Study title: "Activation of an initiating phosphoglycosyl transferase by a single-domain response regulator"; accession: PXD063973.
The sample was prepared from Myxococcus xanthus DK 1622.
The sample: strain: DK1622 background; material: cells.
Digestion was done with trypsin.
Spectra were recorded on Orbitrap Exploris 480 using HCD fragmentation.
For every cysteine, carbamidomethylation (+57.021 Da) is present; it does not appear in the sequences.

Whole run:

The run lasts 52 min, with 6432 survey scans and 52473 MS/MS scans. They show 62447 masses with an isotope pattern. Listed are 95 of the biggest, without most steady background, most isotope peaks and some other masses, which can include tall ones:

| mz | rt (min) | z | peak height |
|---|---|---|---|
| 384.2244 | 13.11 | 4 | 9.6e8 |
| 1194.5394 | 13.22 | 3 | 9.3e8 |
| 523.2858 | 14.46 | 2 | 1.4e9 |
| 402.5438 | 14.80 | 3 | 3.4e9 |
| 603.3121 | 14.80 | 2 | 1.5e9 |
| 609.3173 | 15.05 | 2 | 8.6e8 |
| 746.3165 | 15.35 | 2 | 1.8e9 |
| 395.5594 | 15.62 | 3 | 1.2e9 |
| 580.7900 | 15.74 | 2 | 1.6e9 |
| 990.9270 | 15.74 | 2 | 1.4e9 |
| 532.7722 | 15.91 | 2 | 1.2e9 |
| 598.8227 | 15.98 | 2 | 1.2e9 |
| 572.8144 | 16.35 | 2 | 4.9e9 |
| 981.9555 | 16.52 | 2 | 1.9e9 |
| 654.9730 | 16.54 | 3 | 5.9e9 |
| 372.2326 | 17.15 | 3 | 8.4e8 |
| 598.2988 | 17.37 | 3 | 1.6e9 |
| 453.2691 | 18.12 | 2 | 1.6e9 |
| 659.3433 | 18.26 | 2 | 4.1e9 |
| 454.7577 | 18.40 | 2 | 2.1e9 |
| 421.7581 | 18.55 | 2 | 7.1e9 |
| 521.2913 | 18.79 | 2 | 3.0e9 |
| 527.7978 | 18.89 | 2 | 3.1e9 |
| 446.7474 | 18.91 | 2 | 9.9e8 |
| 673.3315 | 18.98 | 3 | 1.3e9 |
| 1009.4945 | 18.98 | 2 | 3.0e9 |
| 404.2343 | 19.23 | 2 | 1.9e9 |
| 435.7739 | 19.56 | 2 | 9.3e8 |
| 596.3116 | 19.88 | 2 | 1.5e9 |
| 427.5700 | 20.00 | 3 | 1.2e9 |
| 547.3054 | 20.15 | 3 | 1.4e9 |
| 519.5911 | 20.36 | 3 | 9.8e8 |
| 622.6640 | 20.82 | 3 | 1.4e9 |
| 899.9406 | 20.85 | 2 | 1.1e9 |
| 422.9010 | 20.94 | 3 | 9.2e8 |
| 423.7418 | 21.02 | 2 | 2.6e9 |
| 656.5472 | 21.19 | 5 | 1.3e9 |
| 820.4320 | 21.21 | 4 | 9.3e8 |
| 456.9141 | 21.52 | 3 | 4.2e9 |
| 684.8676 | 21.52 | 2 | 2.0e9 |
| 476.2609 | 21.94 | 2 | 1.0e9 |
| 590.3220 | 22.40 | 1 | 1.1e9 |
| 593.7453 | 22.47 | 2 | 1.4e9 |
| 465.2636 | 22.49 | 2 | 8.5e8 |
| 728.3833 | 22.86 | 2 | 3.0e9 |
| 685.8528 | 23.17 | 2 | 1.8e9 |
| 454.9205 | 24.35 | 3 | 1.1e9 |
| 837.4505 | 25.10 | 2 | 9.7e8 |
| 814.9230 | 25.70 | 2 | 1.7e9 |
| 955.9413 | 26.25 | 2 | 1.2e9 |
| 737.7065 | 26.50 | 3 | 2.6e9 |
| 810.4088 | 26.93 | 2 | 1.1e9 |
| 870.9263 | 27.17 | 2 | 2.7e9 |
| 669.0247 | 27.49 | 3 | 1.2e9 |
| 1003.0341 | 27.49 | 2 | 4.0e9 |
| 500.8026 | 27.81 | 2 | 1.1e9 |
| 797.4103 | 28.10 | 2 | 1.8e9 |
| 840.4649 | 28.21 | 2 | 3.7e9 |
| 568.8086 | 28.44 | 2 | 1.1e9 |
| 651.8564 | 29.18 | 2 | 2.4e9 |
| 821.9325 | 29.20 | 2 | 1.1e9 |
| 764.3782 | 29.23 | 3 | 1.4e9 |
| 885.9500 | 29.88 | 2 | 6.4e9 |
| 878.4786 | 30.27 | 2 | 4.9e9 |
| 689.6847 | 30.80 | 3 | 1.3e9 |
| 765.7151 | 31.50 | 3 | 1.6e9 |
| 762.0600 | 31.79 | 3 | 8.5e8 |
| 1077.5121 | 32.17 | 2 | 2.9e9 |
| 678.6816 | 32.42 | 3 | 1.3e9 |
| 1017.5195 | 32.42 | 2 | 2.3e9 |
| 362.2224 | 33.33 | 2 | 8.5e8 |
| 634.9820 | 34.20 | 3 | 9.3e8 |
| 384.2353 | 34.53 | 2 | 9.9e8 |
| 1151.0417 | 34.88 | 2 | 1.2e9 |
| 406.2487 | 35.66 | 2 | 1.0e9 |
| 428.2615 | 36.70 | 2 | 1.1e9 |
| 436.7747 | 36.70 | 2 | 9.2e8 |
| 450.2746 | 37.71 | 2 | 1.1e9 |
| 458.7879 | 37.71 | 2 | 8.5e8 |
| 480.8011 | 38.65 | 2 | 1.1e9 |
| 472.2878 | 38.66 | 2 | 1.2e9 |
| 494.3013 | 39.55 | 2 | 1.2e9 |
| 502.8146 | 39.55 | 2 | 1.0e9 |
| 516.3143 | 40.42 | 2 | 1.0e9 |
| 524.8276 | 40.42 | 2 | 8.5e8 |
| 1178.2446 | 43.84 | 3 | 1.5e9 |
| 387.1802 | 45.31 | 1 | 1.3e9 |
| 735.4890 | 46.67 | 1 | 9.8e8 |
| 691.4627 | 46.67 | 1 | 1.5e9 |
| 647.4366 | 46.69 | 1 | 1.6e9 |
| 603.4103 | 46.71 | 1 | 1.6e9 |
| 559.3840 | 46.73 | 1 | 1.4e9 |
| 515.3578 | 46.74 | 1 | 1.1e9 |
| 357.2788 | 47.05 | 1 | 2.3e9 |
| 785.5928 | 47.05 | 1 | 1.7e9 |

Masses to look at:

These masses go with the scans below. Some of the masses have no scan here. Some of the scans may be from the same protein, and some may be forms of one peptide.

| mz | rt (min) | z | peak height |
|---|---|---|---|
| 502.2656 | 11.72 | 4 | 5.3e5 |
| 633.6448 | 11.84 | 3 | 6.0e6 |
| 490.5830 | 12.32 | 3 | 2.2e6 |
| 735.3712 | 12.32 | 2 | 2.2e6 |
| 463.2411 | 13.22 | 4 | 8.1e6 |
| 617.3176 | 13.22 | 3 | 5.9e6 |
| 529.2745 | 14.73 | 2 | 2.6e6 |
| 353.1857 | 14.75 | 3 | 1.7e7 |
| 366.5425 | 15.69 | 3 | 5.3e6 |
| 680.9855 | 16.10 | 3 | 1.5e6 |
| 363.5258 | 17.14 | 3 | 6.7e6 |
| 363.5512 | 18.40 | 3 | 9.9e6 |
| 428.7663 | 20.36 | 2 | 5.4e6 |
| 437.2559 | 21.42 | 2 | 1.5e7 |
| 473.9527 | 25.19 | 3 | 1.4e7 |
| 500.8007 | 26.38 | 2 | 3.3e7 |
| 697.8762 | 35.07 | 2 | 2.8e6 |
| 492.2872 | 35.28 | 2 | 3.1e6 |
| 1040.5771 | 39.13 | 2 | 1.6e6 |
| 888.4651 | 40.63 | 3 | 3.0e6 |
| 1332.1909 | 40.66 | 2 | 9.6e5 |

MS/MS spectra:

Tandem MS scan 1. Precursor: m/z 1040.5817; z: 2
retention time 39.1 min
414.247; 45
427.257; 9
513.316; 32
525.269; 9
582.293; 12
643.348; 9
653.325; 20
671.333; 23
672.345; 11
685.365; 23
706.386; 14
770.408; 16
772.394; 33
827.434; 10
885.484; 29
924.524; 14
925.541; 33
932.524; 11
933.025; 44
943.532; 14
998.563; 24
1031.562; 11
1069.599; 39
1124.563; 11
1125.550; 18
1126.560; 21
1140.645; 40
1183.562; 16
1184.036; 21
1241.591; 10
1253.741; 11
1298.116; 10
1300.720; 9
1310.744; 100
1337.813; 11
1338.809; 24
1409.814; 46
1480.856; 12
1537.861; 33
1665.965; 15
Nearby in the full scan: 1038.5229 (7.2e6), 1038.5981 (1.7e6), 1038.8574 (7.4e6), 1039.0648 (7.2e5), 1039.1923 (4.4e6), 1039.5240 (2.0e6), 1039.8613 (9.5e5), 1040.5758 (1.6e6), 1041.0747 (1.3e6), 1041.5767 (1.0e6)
Ions assigned:
  414.247 y4
  513.316 y5
  685.365 y7
  772.394 y8
  885.484 y9
  998.563 y10
  1069.599 y11
  1140.645 y12
  1253.741 y13
  1310.744 y14
  1409.814 y15
  1480.856 y16
  1537.861 y17
  671.333 b8
  770.408 b9
  827.434 b10
  525.269 b6-H2O
  582.293 b7-H2O
  653.325 b8-H2O
  1031.562 precursor-H2O++
Peptide call: SVVEGAGAVGLAALLSGDVPAAR
ID confidence: 90%
Alternatives: none
Source protein: Threonine dehydratase (ilvA, Q1D012)

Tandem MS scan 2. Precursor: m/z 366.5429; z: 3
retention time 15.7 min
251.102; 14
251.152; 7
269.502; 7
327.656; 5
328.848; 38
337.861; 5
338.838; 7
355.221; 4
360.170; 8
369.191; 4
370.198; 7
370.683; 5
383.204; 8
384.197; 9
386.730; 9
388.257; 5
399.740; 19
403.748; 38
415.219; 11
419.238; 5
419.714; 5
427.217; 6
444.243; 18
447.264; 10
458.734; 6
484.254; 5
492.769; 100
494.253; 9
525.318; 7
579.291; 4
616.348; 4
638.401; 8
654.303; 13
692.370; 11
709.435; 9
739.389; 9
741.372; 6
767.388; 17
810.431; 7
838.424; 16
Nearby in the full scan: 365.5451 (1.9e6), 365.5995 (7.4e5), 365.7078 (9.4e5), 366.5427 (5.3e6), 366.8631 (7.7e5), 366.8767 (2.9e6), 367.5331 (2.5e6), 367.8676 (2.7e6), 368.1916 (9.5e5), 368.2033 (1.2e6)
Ions assigned:
  616.348 y6
  386.730 y7++
  444.243 y8++
  492.769 y9++
  328.848 y9+++
  767.388 b7
  384.197 b7++
  484.254 y9-NH3++
  739.389 a7
  369.191 internal PDR
  654.303 internal PDRPGM
Peptide call: LPDRPGMLAK
ID confidence: 98%
Alternatives: none
Source protein: Threonine dehydratase (ilvA, Q1D012)

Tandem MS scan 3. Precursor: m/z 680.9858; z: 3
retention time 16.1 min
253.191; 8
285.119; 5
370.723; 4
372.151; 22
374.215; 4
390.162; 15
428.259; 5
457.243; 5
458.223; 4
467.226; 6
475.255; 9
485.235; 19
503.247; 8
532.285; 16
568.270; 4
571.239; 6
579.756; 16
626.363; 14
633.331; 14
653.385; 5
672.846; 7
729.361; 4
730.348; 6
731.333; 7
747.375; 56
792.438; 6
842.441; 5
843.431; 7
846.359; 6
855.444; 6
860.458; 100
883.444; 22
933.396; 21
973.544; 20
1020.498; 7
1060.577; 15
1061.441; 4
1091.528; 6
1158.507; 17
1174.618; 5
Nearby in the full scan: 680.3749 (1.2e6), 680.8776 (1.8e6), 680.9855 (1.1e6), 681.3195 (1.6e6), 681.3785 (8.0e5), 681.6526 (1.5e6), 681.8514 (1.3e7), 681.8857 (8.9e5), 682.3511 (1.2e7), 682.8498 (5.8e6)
Ions assigned:
  568.270 y4
  731.333 y5
  846.359 y6
  933.396 y7
  1061.441 y8
  1158.507 y9
  579.756 y9++
  428.259 b4
  626.363 b6
  883.444 b8
  571.239 y9-NH3++
  1091.528 b10-NH3
  855.444 a8
Peptide call: SAIRPTPCPQSDYYTER
ID confidence: 99%
Alternatives: none
Source protein: Threonine dehydratase (ilvA, Q1D012)
Likely interfering peptide: STNSIINTGTAAGR (2+, m/z 681.85): y4 374.215, b4 390.162, b5 503.247, y6 532.285, y7 633.331, y8 747.375, y9 860.458, y10 973.544, y11 1060.577, y12 1174.618

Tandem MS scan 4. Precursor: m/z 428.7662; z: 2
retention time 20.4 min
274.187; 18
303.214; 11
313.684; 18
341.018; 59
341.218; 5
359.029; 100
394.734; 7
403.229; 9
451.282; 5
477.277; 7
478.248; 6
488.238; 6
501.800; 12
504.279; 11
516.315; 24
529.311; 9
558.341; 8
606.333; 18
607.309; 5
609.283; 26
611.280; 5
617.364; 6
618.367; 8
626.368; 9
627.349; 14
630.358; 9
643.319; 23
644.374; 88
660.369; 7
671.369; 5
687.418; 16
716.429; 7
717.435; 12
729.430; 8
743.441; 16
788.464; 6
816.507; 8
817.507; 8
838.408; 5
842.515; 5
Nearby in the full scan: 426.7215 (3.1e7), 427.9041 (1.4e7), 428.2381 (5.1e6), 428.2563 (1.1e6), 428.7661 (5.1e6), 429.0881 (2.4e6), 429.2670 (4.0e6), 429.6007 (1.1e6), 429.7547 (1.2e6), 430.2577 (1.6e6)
Ions assigned:
  274.187 y2
  403.229 y3
  516.315 y4
  644.374 y5
  743.441 y6
  341.218 b3
  626.368 y5-H2O
  627.349 y5-NH3
  313.684 y5-H2O++
Peptide call: LVQLEVR
ID confidence: 90%
Alternatives: none
Source protein: Threonine dehydratase (ilvA, Q1D012)
Likely interfering peptide: LTVEIVTPEKR (3+, m/z 428.92): y2 303.214, y4 529.311, y5 630.358, y6 729.430, y7 842.515

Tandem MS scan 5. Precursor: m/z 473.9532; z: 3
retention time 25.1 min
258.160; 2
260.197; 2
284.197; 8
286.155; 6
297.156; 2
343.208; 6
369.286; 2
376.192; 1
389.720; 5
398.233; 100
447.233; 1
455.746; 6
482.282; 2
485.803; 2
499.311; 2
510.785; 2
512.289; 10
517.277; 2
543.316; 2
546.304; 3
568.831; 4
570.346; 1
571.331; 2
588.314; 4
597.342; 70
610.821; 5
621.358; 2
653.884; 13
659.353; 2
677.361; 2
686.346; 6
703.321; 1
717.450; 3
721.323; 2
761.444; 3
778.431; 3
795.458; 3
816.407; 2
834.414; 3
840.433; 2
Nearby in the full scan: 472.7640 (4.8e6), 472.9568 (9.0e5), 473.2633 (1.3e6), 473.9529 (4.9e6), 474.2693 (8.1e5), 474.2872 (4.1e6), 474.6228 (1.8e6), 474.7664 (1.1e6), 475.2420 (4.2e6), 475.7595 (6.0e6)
Ions assigned:
  499.311 y4
  570.346 y5
  795.458 y7
  398.233 y7++
  455.746 y8++
  512.289 y9++
  568.831 y10++
  597.342 y11++
  653.884 y12++
  284.197 b3
  482.282 y4-NH3
  778.431 y7-NH3
  389.720 y7-NH3++
  447.233 y8-NH3++
  297.156 internal PQA
Peptide call: LLGLIDPQAPARR
ID confidence: 99%
Alternatives: none
Source protein: Acetyltransferase, GNAT family (MXAN_1079, Q1DDD4)

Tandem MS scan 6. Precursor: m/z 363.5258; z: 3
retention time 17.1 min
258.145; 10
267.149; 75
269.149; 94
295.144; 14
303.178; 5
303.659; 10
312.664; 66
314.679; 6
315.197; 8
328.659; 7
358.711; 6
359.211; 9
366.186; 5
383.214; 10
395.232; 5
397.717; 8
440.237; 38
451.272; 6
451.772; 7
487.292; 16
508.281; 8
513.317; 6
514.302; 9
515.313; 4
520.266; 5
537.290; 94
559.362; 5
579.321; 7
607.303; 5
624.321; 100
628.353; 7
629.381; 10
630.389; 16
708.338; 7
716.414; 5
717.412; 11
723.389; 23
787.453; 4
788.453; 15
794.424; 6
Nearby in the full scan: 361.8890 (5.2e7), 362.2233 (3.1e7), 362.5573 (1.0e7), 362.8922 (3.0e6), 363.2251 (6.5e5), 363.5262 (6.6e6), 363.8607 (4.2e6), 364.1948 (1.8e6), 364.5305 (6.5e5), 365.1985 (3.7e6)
Ions assigned:
  383.214 y3
  440.237 y4
  537.290 y5
  269.149 y5++
  624.321 y6
  312.664 y6++
  723.389 y7
  794.424 y8
  397.717 y8++
  295.144 b2
  520.266 y5-NH3
  303.659 y6-H2O++
  267.149 a2
  258.145 internal AVS
Peptide call: FFAVSPGHAR
ID confidence: 99%
Alternatives: none
Source protein: Acetyltransferase, GNAT family (MXAN_1079, Q1DDD4)

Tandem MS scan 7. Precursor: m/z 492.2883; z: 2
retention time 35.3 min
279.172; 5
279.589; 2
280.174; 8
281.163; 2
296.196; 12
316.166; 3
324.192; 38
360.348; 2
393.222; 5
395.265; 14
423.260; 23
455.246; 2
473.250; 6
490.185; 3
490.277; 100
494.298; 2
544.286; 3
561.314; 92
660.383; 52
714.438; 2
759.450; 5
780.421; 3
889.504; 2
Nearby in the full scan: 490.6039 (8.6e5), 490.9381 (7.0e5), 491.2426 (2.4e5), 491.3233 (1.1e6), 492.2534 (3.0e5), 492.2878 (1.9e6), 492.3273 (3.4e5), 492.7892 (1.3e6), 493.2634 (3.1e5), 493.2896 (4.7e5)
Ions assigned:
  393.222 y3
  490.277 y4
  561.314 y5
  281.163 y5++
  660.383 y6
  759.450 y7
  324.192 b3
  423.260 b4
  494.298 b5
  473.250 y4-NH3
  544.286 y5-NH3
  296.196 a3
  395.265 a4
  316.166 internal APF
Peptide call: (pyro)-QLVVAPFAR
ID confidence: 99%
Alternatives: none
Source protein: Acetyltransferase, GNAT family (MXAN_1079, Q1DDD4)

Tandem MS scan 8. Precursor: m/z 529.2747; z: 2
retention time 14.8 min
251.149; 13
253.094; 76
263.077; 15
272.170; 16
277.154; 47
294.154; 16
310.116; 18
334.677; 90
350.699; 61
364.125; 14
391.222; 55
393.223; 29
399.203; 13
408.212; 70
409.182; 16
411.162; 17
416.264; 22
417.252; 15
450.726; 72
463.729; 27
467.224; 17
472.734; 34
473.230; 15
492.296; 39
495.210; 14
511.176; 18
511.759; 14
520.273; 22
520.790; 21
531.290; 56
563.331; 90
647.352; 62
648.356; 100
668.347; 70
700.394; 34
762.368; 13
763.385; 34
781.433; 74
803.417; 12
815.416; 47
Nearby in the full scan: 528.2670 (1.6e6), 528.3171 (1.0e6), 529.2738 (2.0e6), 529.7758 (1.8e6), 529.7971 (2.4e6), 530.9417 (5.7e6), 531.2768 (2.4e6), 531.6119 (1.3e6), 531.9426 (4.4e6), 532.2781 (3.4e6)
Ions assigned:
  393.223 y3
  492.296 y4
  563.331 y5
  700.394 y6
  350.699 y6++
  815.416 y7
  408.212 y7++
  472.734 y8++
  399.203 y7-H2O++
  463.729 y8-H2O++
  520.273 precursor-H2O++
Peptide call: LEDHAVFAR
ID confidence: 99%
Alternatives: none
Source protein: Acetyltransferase, GNAT family (MXAN_1079, Q1DDD4)

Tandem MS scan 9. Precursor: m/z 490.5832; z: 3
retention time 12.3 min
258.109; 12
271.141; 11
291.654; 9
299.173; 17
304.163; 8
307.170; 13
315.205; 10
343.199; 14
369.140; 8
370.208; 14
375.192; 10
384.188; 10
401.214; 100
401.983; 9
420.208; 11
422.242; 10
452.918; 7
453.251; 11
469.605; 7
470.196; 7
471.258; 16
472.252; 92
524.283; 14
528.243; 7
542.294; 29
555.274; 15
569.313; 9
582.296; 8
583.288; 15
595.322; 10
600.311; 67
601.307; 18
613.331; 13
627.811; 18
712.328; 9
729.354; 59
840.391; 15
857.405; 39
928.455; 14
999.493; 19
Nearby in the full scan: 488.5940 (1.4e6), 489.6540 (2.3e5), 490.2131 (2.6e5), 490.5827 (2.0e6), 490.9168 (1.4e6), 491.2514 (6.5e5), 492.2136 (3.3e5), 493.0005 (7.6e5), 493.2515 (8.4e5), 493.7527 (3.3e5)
Ions assigned:
  304.163 y2
  401.214 y3
  472.252 y4
  600.311 y5
  729.354 y6
  857.405 y7
  928.455 y8
  999.493 y9
  343.199 b4
  471.258 b5
  542.294 b6
  613.331 b7
  384.188 y3-NH3
  582.296 y5-H2O
  583.288 y5-NH3
  291.654 y5-H2O++
  712.328 y6-NH3
  840.391 y7-NH3
  420.208 y7-H2O++
  555.274 y10-H2O++
  453.251 b5-H2O
  524.283 b6-H2O
  595.322 b7-H2O
  315.205 a4
  258.109 internal QE
  271.141 internal QAA
  299.173 internal AVQ
  370.208 internal AVQA
Peptide call: ATAVQAAQEQAPER
ID confidence: 99%
Alternatives: none
Source protein: Uncharacterized protein (MXAN_2812, Q1D8J4)

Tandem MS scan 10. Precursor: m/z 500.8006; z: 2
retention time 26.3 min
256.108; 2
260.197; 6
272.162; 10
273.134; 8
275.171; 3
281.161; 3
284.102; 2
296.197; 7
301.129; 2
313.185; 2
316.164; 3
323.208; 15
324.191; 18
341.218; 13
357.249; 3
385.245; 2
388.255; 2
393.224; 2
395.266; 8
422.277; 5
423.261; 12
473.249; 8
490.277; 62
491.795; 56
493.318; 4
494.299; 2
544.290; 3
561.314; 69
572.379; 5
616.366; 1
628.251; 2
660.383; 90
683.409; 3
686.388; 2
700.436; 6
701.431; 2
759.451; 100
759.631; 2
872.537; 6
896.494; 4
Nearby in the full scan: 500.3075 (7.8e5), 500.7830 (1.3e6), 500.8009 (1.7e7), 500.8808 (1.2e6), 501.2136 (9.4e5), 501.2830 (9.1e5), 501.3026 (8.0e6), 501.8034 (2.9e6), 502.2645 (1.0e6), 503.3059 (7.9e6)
Relative to scan 7, the neutral mass is about 17.02 Da heavier. Shared peaks include that scan's y3, y4, y5, y5++, y6 and y7. Moved by the same mass: that scan's b3 to 341.218.
Ions assigned:
  393.224 y3
  490.277 y4
  561.314 y5
  281.161 y5++
  660.383 y6
  759.451 y7
  872.537 y8
  341.218 b3
  473.249 y4-NH3
  544.290 y5-NH3
  323.208 b3-H2O
  324.191 b3-NH3
  422.277 b4-H2O
  423.261 b4-NH3
  493.318 b5-H2O
  494.299 b5-NH3
  491.795 precursor-H2O++
  316.164 internal APF
Peptide call: QLVVAPFAR
ID confidence: 99%
Alternatives: none
Source protein: Acetyltransferase, GNAT family (MXAN_1079, Q1DDD4)
Likely interfering peptide: NWQALIAGK (2+, m/z 500.78): y3 275.171, b2 301.129, y4 388.255, y6 572.379, y7 700.436

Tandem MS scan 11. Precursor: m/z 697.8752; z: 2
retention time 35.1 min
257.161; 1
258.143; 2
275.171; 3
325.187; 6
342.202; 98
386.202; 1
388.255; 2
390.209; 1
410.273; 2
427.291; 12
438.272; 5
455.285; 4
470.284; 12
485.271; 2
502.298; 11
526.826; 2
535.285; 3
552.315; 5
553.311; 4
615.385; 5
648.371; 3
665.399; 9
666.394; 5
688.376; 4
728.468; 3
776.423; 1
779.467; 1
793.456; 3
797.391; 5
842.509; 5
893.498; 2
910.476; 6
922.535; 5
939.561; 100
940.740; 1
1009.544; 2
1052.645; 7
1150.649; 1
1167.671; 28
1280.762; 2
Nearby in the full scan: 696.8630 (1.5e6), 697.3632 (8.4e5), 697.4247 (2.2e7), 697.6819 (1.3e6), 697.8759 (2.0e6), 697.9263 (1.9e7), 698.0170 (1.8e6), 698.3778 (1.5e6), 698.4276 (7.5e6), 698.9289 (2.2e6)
Ions assigned:
  797.391 y7
  910.476 y8
  1009.544 y9
  386.202 b4
  485.271 b5
  257.161 y2-NH3
Peptide call: AVTNVLGDFGFVR
ID confidence: 70%
Alternatives: none
Source protein: Acetyltransferase, GNAT family (MXAN_1079, Q1DDD4), if the peptide is right

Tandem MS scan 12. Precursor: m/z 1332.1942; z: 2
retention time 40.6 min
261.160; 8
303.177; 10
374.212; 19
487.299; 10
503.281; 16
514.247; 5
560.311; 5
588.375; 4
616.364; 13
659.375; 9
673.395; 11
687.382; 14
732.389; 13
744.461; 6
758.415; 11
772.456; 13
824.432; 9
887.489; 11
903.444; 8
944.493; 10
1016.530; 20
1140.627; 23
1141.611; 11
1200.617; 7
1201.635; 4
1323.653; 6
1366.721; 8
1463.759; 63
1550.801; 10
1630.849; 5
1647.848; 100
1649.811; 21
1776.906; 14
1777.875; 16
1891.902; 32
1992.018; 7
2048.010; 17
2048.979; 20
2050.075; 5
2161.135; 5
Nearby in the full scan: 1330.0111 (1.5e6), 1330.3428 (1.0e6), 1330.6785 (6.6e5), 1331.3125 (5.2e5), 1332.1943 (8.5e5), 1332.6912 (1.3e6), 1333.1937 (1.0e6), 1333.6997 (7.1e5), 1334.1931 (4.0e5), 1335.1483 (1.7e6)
Ions assigned:
  303.177 y2
  374.212 y3
  487.299 y4
  687.382 y6
  758.415 y7
  944.493 y8
  1140.627 y10
  1366.721 y12
  1463.759 y13
  732.389 y13++
  1550.801 y14
  1647.848 y15
  824.432 y15++
  1776.906 y16
  1891.902 y17
  2161.135 y20
  261.160 b2
  503.281 b4
  616.364 b5
  673.395 b6
  772.456 b7
  887.489 b8
  1016.530 b9
  1200.617 b11
  2048.010 b19
  1630.849 y15-NH3
  588.375 a5
  744.461 a7
  1323.653 precursor-NH3++
Peptide call: LFLELGVDEPSPPEPVWAAEIAQR
ID confidence: 99%
Alternatives: none
Source protein: Acetyltransferase, GNAT family (MXAN_1079, Q1DDD4)

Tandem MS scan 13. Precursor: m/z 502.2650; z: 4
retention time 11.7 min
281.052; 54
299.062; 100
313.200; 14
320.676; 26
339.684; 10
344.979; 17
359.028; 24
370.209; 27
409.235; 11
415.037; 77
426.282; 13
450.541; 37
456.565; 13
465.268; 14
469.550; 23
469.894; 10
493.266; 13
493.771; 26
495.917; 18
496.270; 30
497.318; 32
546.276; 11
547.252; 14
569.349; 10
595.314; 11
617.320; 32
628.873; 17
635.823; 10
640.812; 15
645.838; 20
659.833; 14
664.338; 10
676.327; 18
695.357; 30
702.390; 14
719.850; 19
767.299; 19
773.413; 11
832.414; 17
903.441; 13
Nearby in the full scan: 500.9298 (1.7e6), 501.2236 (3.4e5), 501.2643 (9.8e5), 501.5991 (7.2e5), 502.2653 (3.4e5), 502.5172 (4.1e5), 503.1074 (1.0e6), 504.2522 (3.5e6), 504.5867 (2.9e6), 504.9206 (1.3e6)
Ions assigned:
  546.276 y4
  617.320 y5
  773.413 y7
  640.812 y12++
  676.327 y13++
  719.850 y14++
  313.200 b3
  426.282 b4
  497.318 b5
  645.838 b14++
  695.357 b15++
Peptide call: RGVIAASAGNHAQGVAYHAR
ID confidence: 99%
Alternatives: none
Source protein: Threonine dehydratase (ilvA, Q1D012)

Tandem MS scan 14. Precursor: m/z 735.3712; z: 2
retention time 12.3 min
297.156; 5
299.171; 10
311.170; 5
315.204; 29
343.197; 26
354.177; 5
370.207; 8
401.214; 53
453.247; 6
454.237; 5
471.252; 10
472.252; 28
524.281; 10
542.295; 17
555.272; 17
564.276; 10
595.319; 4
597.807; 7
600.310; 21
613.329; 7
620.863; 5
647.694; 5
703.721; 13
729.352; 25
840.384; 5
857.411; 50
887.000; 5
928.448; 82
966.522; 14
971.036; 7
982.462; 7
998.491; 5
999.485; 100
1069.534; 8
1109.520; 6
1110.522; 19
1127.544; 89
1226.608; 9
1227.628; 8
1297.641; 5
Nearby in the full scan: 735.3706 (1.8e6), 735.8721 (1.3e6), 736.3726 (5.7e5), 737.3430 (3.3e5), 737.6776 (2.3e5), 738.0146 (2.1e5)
Same neutral mass as scan 9, in a different charge state and at about the same time. Recurring here: that scan's b7, y3, y4, y5, y6, y7, y8 and y9.
Ions assigned:
  401.214 y3
  472.252 y4
  600.310 y5
  729.352 y6
  857.411 y7
  928.448 y8
  999.485 y9
  1127.544 y10
  564.276 y10++
  1226.608 y11
  1297.641 y12
  343.197 b4
  471.252 b5
  542.295 b6
  613.329 b7
  998.491 b10
  1069.534 b11
  454.237 y4-H2O
  840.384 y7-NH3
  982.462 y9-NH3
  1110.522 y10-NH3
  555.272 y10-H2O++
  453.247 b5-H2O
  524.281 b6-H2O
  595.319 b7-H2O
  315.204 a4
  297.156 internal QAP
  299.171 internal AVQ
  370.207 internal AVQA
Peptide call: ATAVQAAQEQAPER
ID confidence: 99%
Alternatives: none
Source protein: Uncharacterized protein (MXAN_2812, Q1D8J4)

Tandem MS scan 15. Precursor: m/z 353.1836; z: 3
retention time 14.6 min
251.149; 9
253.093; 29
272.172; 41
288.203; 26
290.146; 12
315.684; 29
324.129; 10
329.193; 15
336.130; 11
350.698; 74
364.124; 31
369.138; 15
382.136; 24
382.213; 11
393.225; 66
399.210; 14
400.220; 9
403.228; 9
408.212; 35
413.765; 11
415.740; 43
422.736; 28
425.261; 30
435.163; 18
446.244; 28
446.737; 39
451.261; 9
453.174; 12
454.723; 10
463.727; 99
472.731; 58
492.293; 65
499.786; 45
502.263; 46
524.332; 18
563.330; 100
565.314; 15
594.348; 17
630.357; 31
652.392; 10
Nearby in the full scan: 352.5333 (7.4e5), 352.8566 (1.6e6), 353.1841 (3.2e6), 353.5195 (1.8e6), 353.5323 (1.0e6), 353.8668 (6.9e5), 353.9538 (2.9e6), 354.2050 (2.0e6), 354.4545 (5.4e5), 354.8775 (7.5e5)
Same neutral mass as scan 8, at another charge and at about the same time. The peaks in common include that scan's y3, y4, y5, y6++, y7++ and y8++.
Ions assigned:
  393.225 y3
  492.293 y4
  563.330 y5
  350.698 y6++
  408.212 y7++
  472.731 y8++
  399.210 y7-H2O++
  463.727 y8-H2O++
  253.093 internal DH
  324.129 internal DHA
  364.124 internal EDH-H2O
  382.136 internal EDH
  453.174 internal EDHA
Peptide call: LEDHAVFAR
ID confidence: 90%
Alternatives: none
Source protein: Acetyltransferase, GNAT family (MXAN_1079, Q1DDD4)

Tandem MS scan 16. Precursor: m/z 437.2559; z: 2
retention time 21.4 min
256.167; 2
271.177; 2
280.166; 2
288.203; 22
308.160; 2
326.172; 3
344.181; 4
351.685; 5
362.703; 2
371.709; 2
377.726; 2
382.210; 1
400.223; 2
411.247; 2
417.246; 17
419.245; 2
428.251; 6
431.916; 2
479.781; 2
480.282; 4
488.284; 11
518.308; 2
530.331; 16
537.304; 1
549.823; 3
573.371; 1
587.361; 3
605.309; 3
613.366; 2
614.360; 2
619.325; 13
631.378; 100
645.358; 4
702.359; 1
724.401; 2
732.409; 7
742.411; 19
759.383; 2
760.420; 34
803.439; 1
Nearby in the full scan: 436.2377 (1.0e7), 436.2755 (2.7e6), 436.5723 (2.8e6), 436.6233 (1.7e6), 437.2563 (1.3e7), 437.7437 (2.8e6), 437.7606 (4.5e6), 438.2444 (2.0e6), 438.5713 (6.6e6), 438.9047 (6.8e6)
Ions assigned:
  288.203 y2
  417.246 y3
  530.331 y4
  631.378 y5
  760.420 y6
  344.181 b3
  271.177 y2-NH3
  400.223 y3-NH3
  613.366 y5-H2O
  742.411 y6-H2O
  371.709 y6-H2O++
  326.172 b3-H2O
  428.251 precursor-H2O++
Peptide call: LETLELR
ID confidence: 99%
Alternatives: none
Source protein: Acetyltransferase, GNAT family (MXAN_1079, Q1DDD4)

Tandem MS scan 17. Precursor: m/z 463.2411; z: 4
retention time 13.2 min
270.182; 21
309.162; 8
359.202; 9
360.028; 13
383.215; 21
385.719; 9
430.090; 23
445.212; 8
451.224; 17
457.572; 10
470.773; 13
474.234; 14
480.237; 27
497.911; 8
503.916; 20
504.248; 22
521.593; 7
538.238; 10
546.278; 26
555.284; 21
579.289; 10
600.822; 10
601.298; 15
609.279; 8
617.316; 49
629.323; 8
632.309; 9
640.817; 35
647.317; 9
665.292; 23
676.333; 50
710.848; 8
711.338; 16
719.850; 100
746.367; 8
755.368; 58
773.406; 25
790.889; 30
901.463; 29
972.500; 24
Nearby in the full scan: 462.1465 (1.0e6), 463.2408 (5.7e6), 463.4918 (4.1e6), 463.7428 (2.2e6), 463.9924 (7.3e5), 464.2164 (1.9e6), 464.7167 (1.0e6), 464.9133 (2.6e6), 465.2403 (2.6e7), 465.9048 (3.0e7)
Relative to scan 13, this peptide measures about 156.10 Da lighter. The peaks in common include scan 13's y4, y5, y7, y12++, y13++ and y14++. Moved by the same mass: scan 13's b4 to 270.182 (b3 here).
Ions assigned:
  383.215 y3
  546.278 y4
  617.316 y5
  309.162 y5++
  773.406 y7
  901.463 y8
  972.500 y9
  555.284 y10++
  640.817 y12++
  676.333 y13++
  451.224 y13+++
  719.850 y14++
  480.237 y14+++
  755.368 y15++
  503.916 y15+++
  790.889 y16++
  270.182 b3
  632.309 y12-NH3++
  710.848 y14-H2O++
  711.338 y14-NH3++
  746.367 y15-H2O++
  504.248 y15+++ isotope
Peptide call: GVIAASAGNHAQGVAYHAR
ID confidence: 99%
Alternatives: none
Source protein: Threonine dehydratase (ilvA, Q1D012)

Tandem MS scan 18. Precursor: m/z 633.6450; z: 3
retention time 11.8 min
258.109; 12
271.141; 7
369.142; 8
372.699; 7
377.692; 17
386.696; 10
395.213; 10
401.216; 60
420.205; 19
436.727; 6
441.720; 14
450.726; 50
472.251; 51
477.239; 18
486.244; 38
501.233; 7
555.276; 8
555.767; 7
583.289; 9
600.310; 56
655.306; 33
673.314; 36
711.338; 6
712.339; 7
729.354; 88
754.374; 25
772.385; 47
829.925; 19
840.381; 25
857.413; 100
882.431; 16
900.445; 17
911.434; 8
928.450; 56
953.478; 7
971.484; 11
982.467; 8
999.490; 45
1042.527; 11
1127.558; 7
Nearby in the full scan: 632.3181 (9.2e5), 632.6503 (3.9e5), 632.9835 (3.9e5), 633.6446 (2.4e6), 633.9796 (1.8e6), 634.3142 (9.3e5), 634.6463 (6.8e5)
Compared with scan 14, this peptide measures about 429.19 Da heavier. Shared peaks include scan 14's y3, y4, y5, y6, y7, y8, y9 and y10. Shifted by that mass: that scan's b4 to 772.385 (b8 here), b5 to 900.445 (b9 here), b6 to 971.484 (b10 here), b7 to 1042.527 (b11 here).
Ions assigned:
  401.216 y3
  472.251 y4
  600.310 y5
  729.354 y6
  857.413 y7
  928.450 y8
  999.490 y9
  1127.558 y10
  501.233 b5
  673.314 b7
  772.385 b8
  386.696 b8++
  900.445 b9
  450.726 b9++
  971.484 b10
  486.244 b10++
  1042.527 b11
  583.289 y5-NH3
  711.338 y6-H2O
  840.381 y7-NH3
  420.205 y7-H2O++
  982.467 y9-NH3
  555.276 y10-H2O++
  555.767 y10-NH3++
  655.306 b7-H2O
  754.374 b8-H2O
  377.692 b8-H2O++
  882.431 b9-H2O
  441.720 b9-H2O++
  953.478 b10-H2O
  477.239 b10-H2O++
  258.109 internal QE
  271.141 internal QAA
Peptide call: EGDKATAVQAAQEQAPER
ID confidence: 99%
Alternatives: none
Source protein: Uncharacterized protein (MXAN_2812, Q1D8J4)

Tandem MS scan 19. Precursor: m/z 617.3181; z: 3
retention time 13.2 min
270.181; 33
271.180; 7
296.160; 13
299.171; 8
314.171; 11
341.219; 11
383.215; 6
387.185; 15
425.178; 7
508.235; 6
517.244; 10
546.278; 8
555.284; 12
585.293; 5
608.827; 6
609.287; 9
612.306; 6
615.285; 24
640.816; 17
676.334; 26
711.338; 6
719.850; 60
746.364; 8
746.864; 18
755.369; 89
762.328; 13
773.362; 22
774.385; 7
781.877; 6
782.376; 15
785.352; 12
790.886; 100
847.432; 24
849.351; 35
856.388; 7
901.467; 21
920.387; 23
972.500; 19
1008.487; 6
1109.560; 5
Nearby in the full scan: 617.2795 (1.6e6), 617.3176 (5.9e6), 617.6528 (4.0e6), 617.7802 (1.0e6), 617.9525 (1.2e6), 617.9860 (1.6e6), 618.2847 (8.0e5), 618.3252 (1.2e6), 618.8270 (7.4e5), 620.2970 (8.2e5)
The same neutral mass as scan 17, in a different charge state and at about the same time. Recurring here: that scan's y8, y9, y10++, y12++, y13++, y14++, y15++ and y16++.
Ions assigned:
  383.215 y3
  546.278 y4
  901.467 y8
  972.500 y9
  1109.560 y10
  555.284 y10++
  612.306 y11++
  640.816 y12++
  676.334 y13++
  719.850 y14++
  755.369 y15++
  790.886 y16++
  847.432 y17++
  270.181 b3
  341.219 b4
  711.338 y14-NH3++
  746.364 y15-H2O++
  781.877 y16-H2O++
  782.376 y16-NH3++
Peptide call: GVIAASAGNHAQGVAYHAR
ID confidence: 99%
Alternatives: none
Source protein: Threonine dehydratase (ilvA, Q1D012)
Likely interfering peptide: EALASM(ox)GGNPDR (2+, m/z 617.28): b3 314.171, y6 615.285, y8 849.351, y9 920.387

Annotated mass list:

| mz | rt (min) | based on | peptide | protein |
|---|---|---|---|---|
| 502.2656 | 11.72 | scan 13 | RGVIAASAGNHAQGVAYHAR | ilvA |
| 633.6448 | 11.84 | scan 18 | EGDKATAVQAAQEQAPER | Uncharacterized protein (Q1D8J4) |
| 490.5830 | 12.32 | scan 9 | ATAVQAAQEQAPER | Uncharacterized protein (Q1D8J4) |
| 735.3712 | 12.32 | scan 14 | ATAVQAAQEQAPER | Uncharacterized protein (Q1D8J4) |
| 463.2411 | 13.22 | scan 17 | GVIAASAGNHAQGVAYHAR | ilvA |
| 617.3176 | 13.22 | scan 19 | GVIAASAGNHAQGVAYHAR | ilvA |
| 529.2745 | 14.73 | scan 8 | LEDHAVFAR | Acetyltransferase, GNAT family (Q1DDD4) |
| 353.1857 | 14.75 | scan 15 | LEDHAVFAR | Acetyltransferase, GNAT family (Q1DDD4) |
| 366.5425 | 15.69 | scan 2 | LPDRPGMLAK | ilvA |
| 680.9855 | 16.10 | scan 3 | SAIRPTPCPQSDYYTER | ilvA |
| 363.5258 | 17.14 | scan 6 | FFAVSPGHAR | Acetyltransferase, GNAT family (Q1DDD4) |
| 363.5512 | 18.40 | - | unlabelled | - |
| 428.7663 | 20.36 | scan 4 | LVQLEVR | ilvA |
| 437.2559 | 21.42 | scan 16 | LETLELR | Acetyltransferase, GNAT family (Q1DDD4) |
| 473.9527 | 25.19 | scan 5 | LLGLIDPQAPARR | Acetyltransferase, GNAT family (Q1DDD4) |
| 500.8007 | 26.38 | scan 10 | QLVVAPFAR | Acetyltransferase, GNAT family (Q1DDD4) |
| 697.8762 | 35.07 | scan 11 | AVTNVLGDFGFVR (uncertain) | Acetyltransferase, GNAT family (Q1DDD4), if the peptide is right |
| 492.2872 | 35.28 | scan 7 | (pyro)-QLVVAPFAR | Acetyltransferase, GNAT family (Q1DDD4) |
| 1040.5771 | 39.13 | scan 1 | SVVEGAGAVGLAALLSGDVPAAR | ilvA |
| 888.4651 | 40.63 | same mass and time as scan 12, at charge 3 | LFLELGVDEPSPPEPVWAAEIAQR | Acetyltransferase, GNAT family (Q1DDD4) |
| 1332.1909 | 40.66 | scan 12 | LFLELGVDEPSPPEPVWAAEIAQR | Acetyltransferase, GNAT family (Q1DDD4) |

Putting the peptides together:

- Scans 1, 2, 3, 4, 13, 17 and 19: 6 peptides of Threonine dehydratase (ilvA, Q1D012). These scans cover residues 16-32, 70-89, 275-297 and 329-345 of its 405 residues.
- Scans 5, 6, 7, 8, 10, 12, 15 and 16: 6 peptides of Acetyltransferase, GNAT family (MXAN_1079, Q1DDD4). These scans cover residues 15-47, 74-82, 187-199, 215-224 and 264-270 of its 278 residues. Scan 11 may belong here too.
- Scans 9, 14 and 18: 2 peptides of Uncharacterized protein (MXAN_2812, Q1D8J4). These scans cover residues 70-87 of its 91 residues.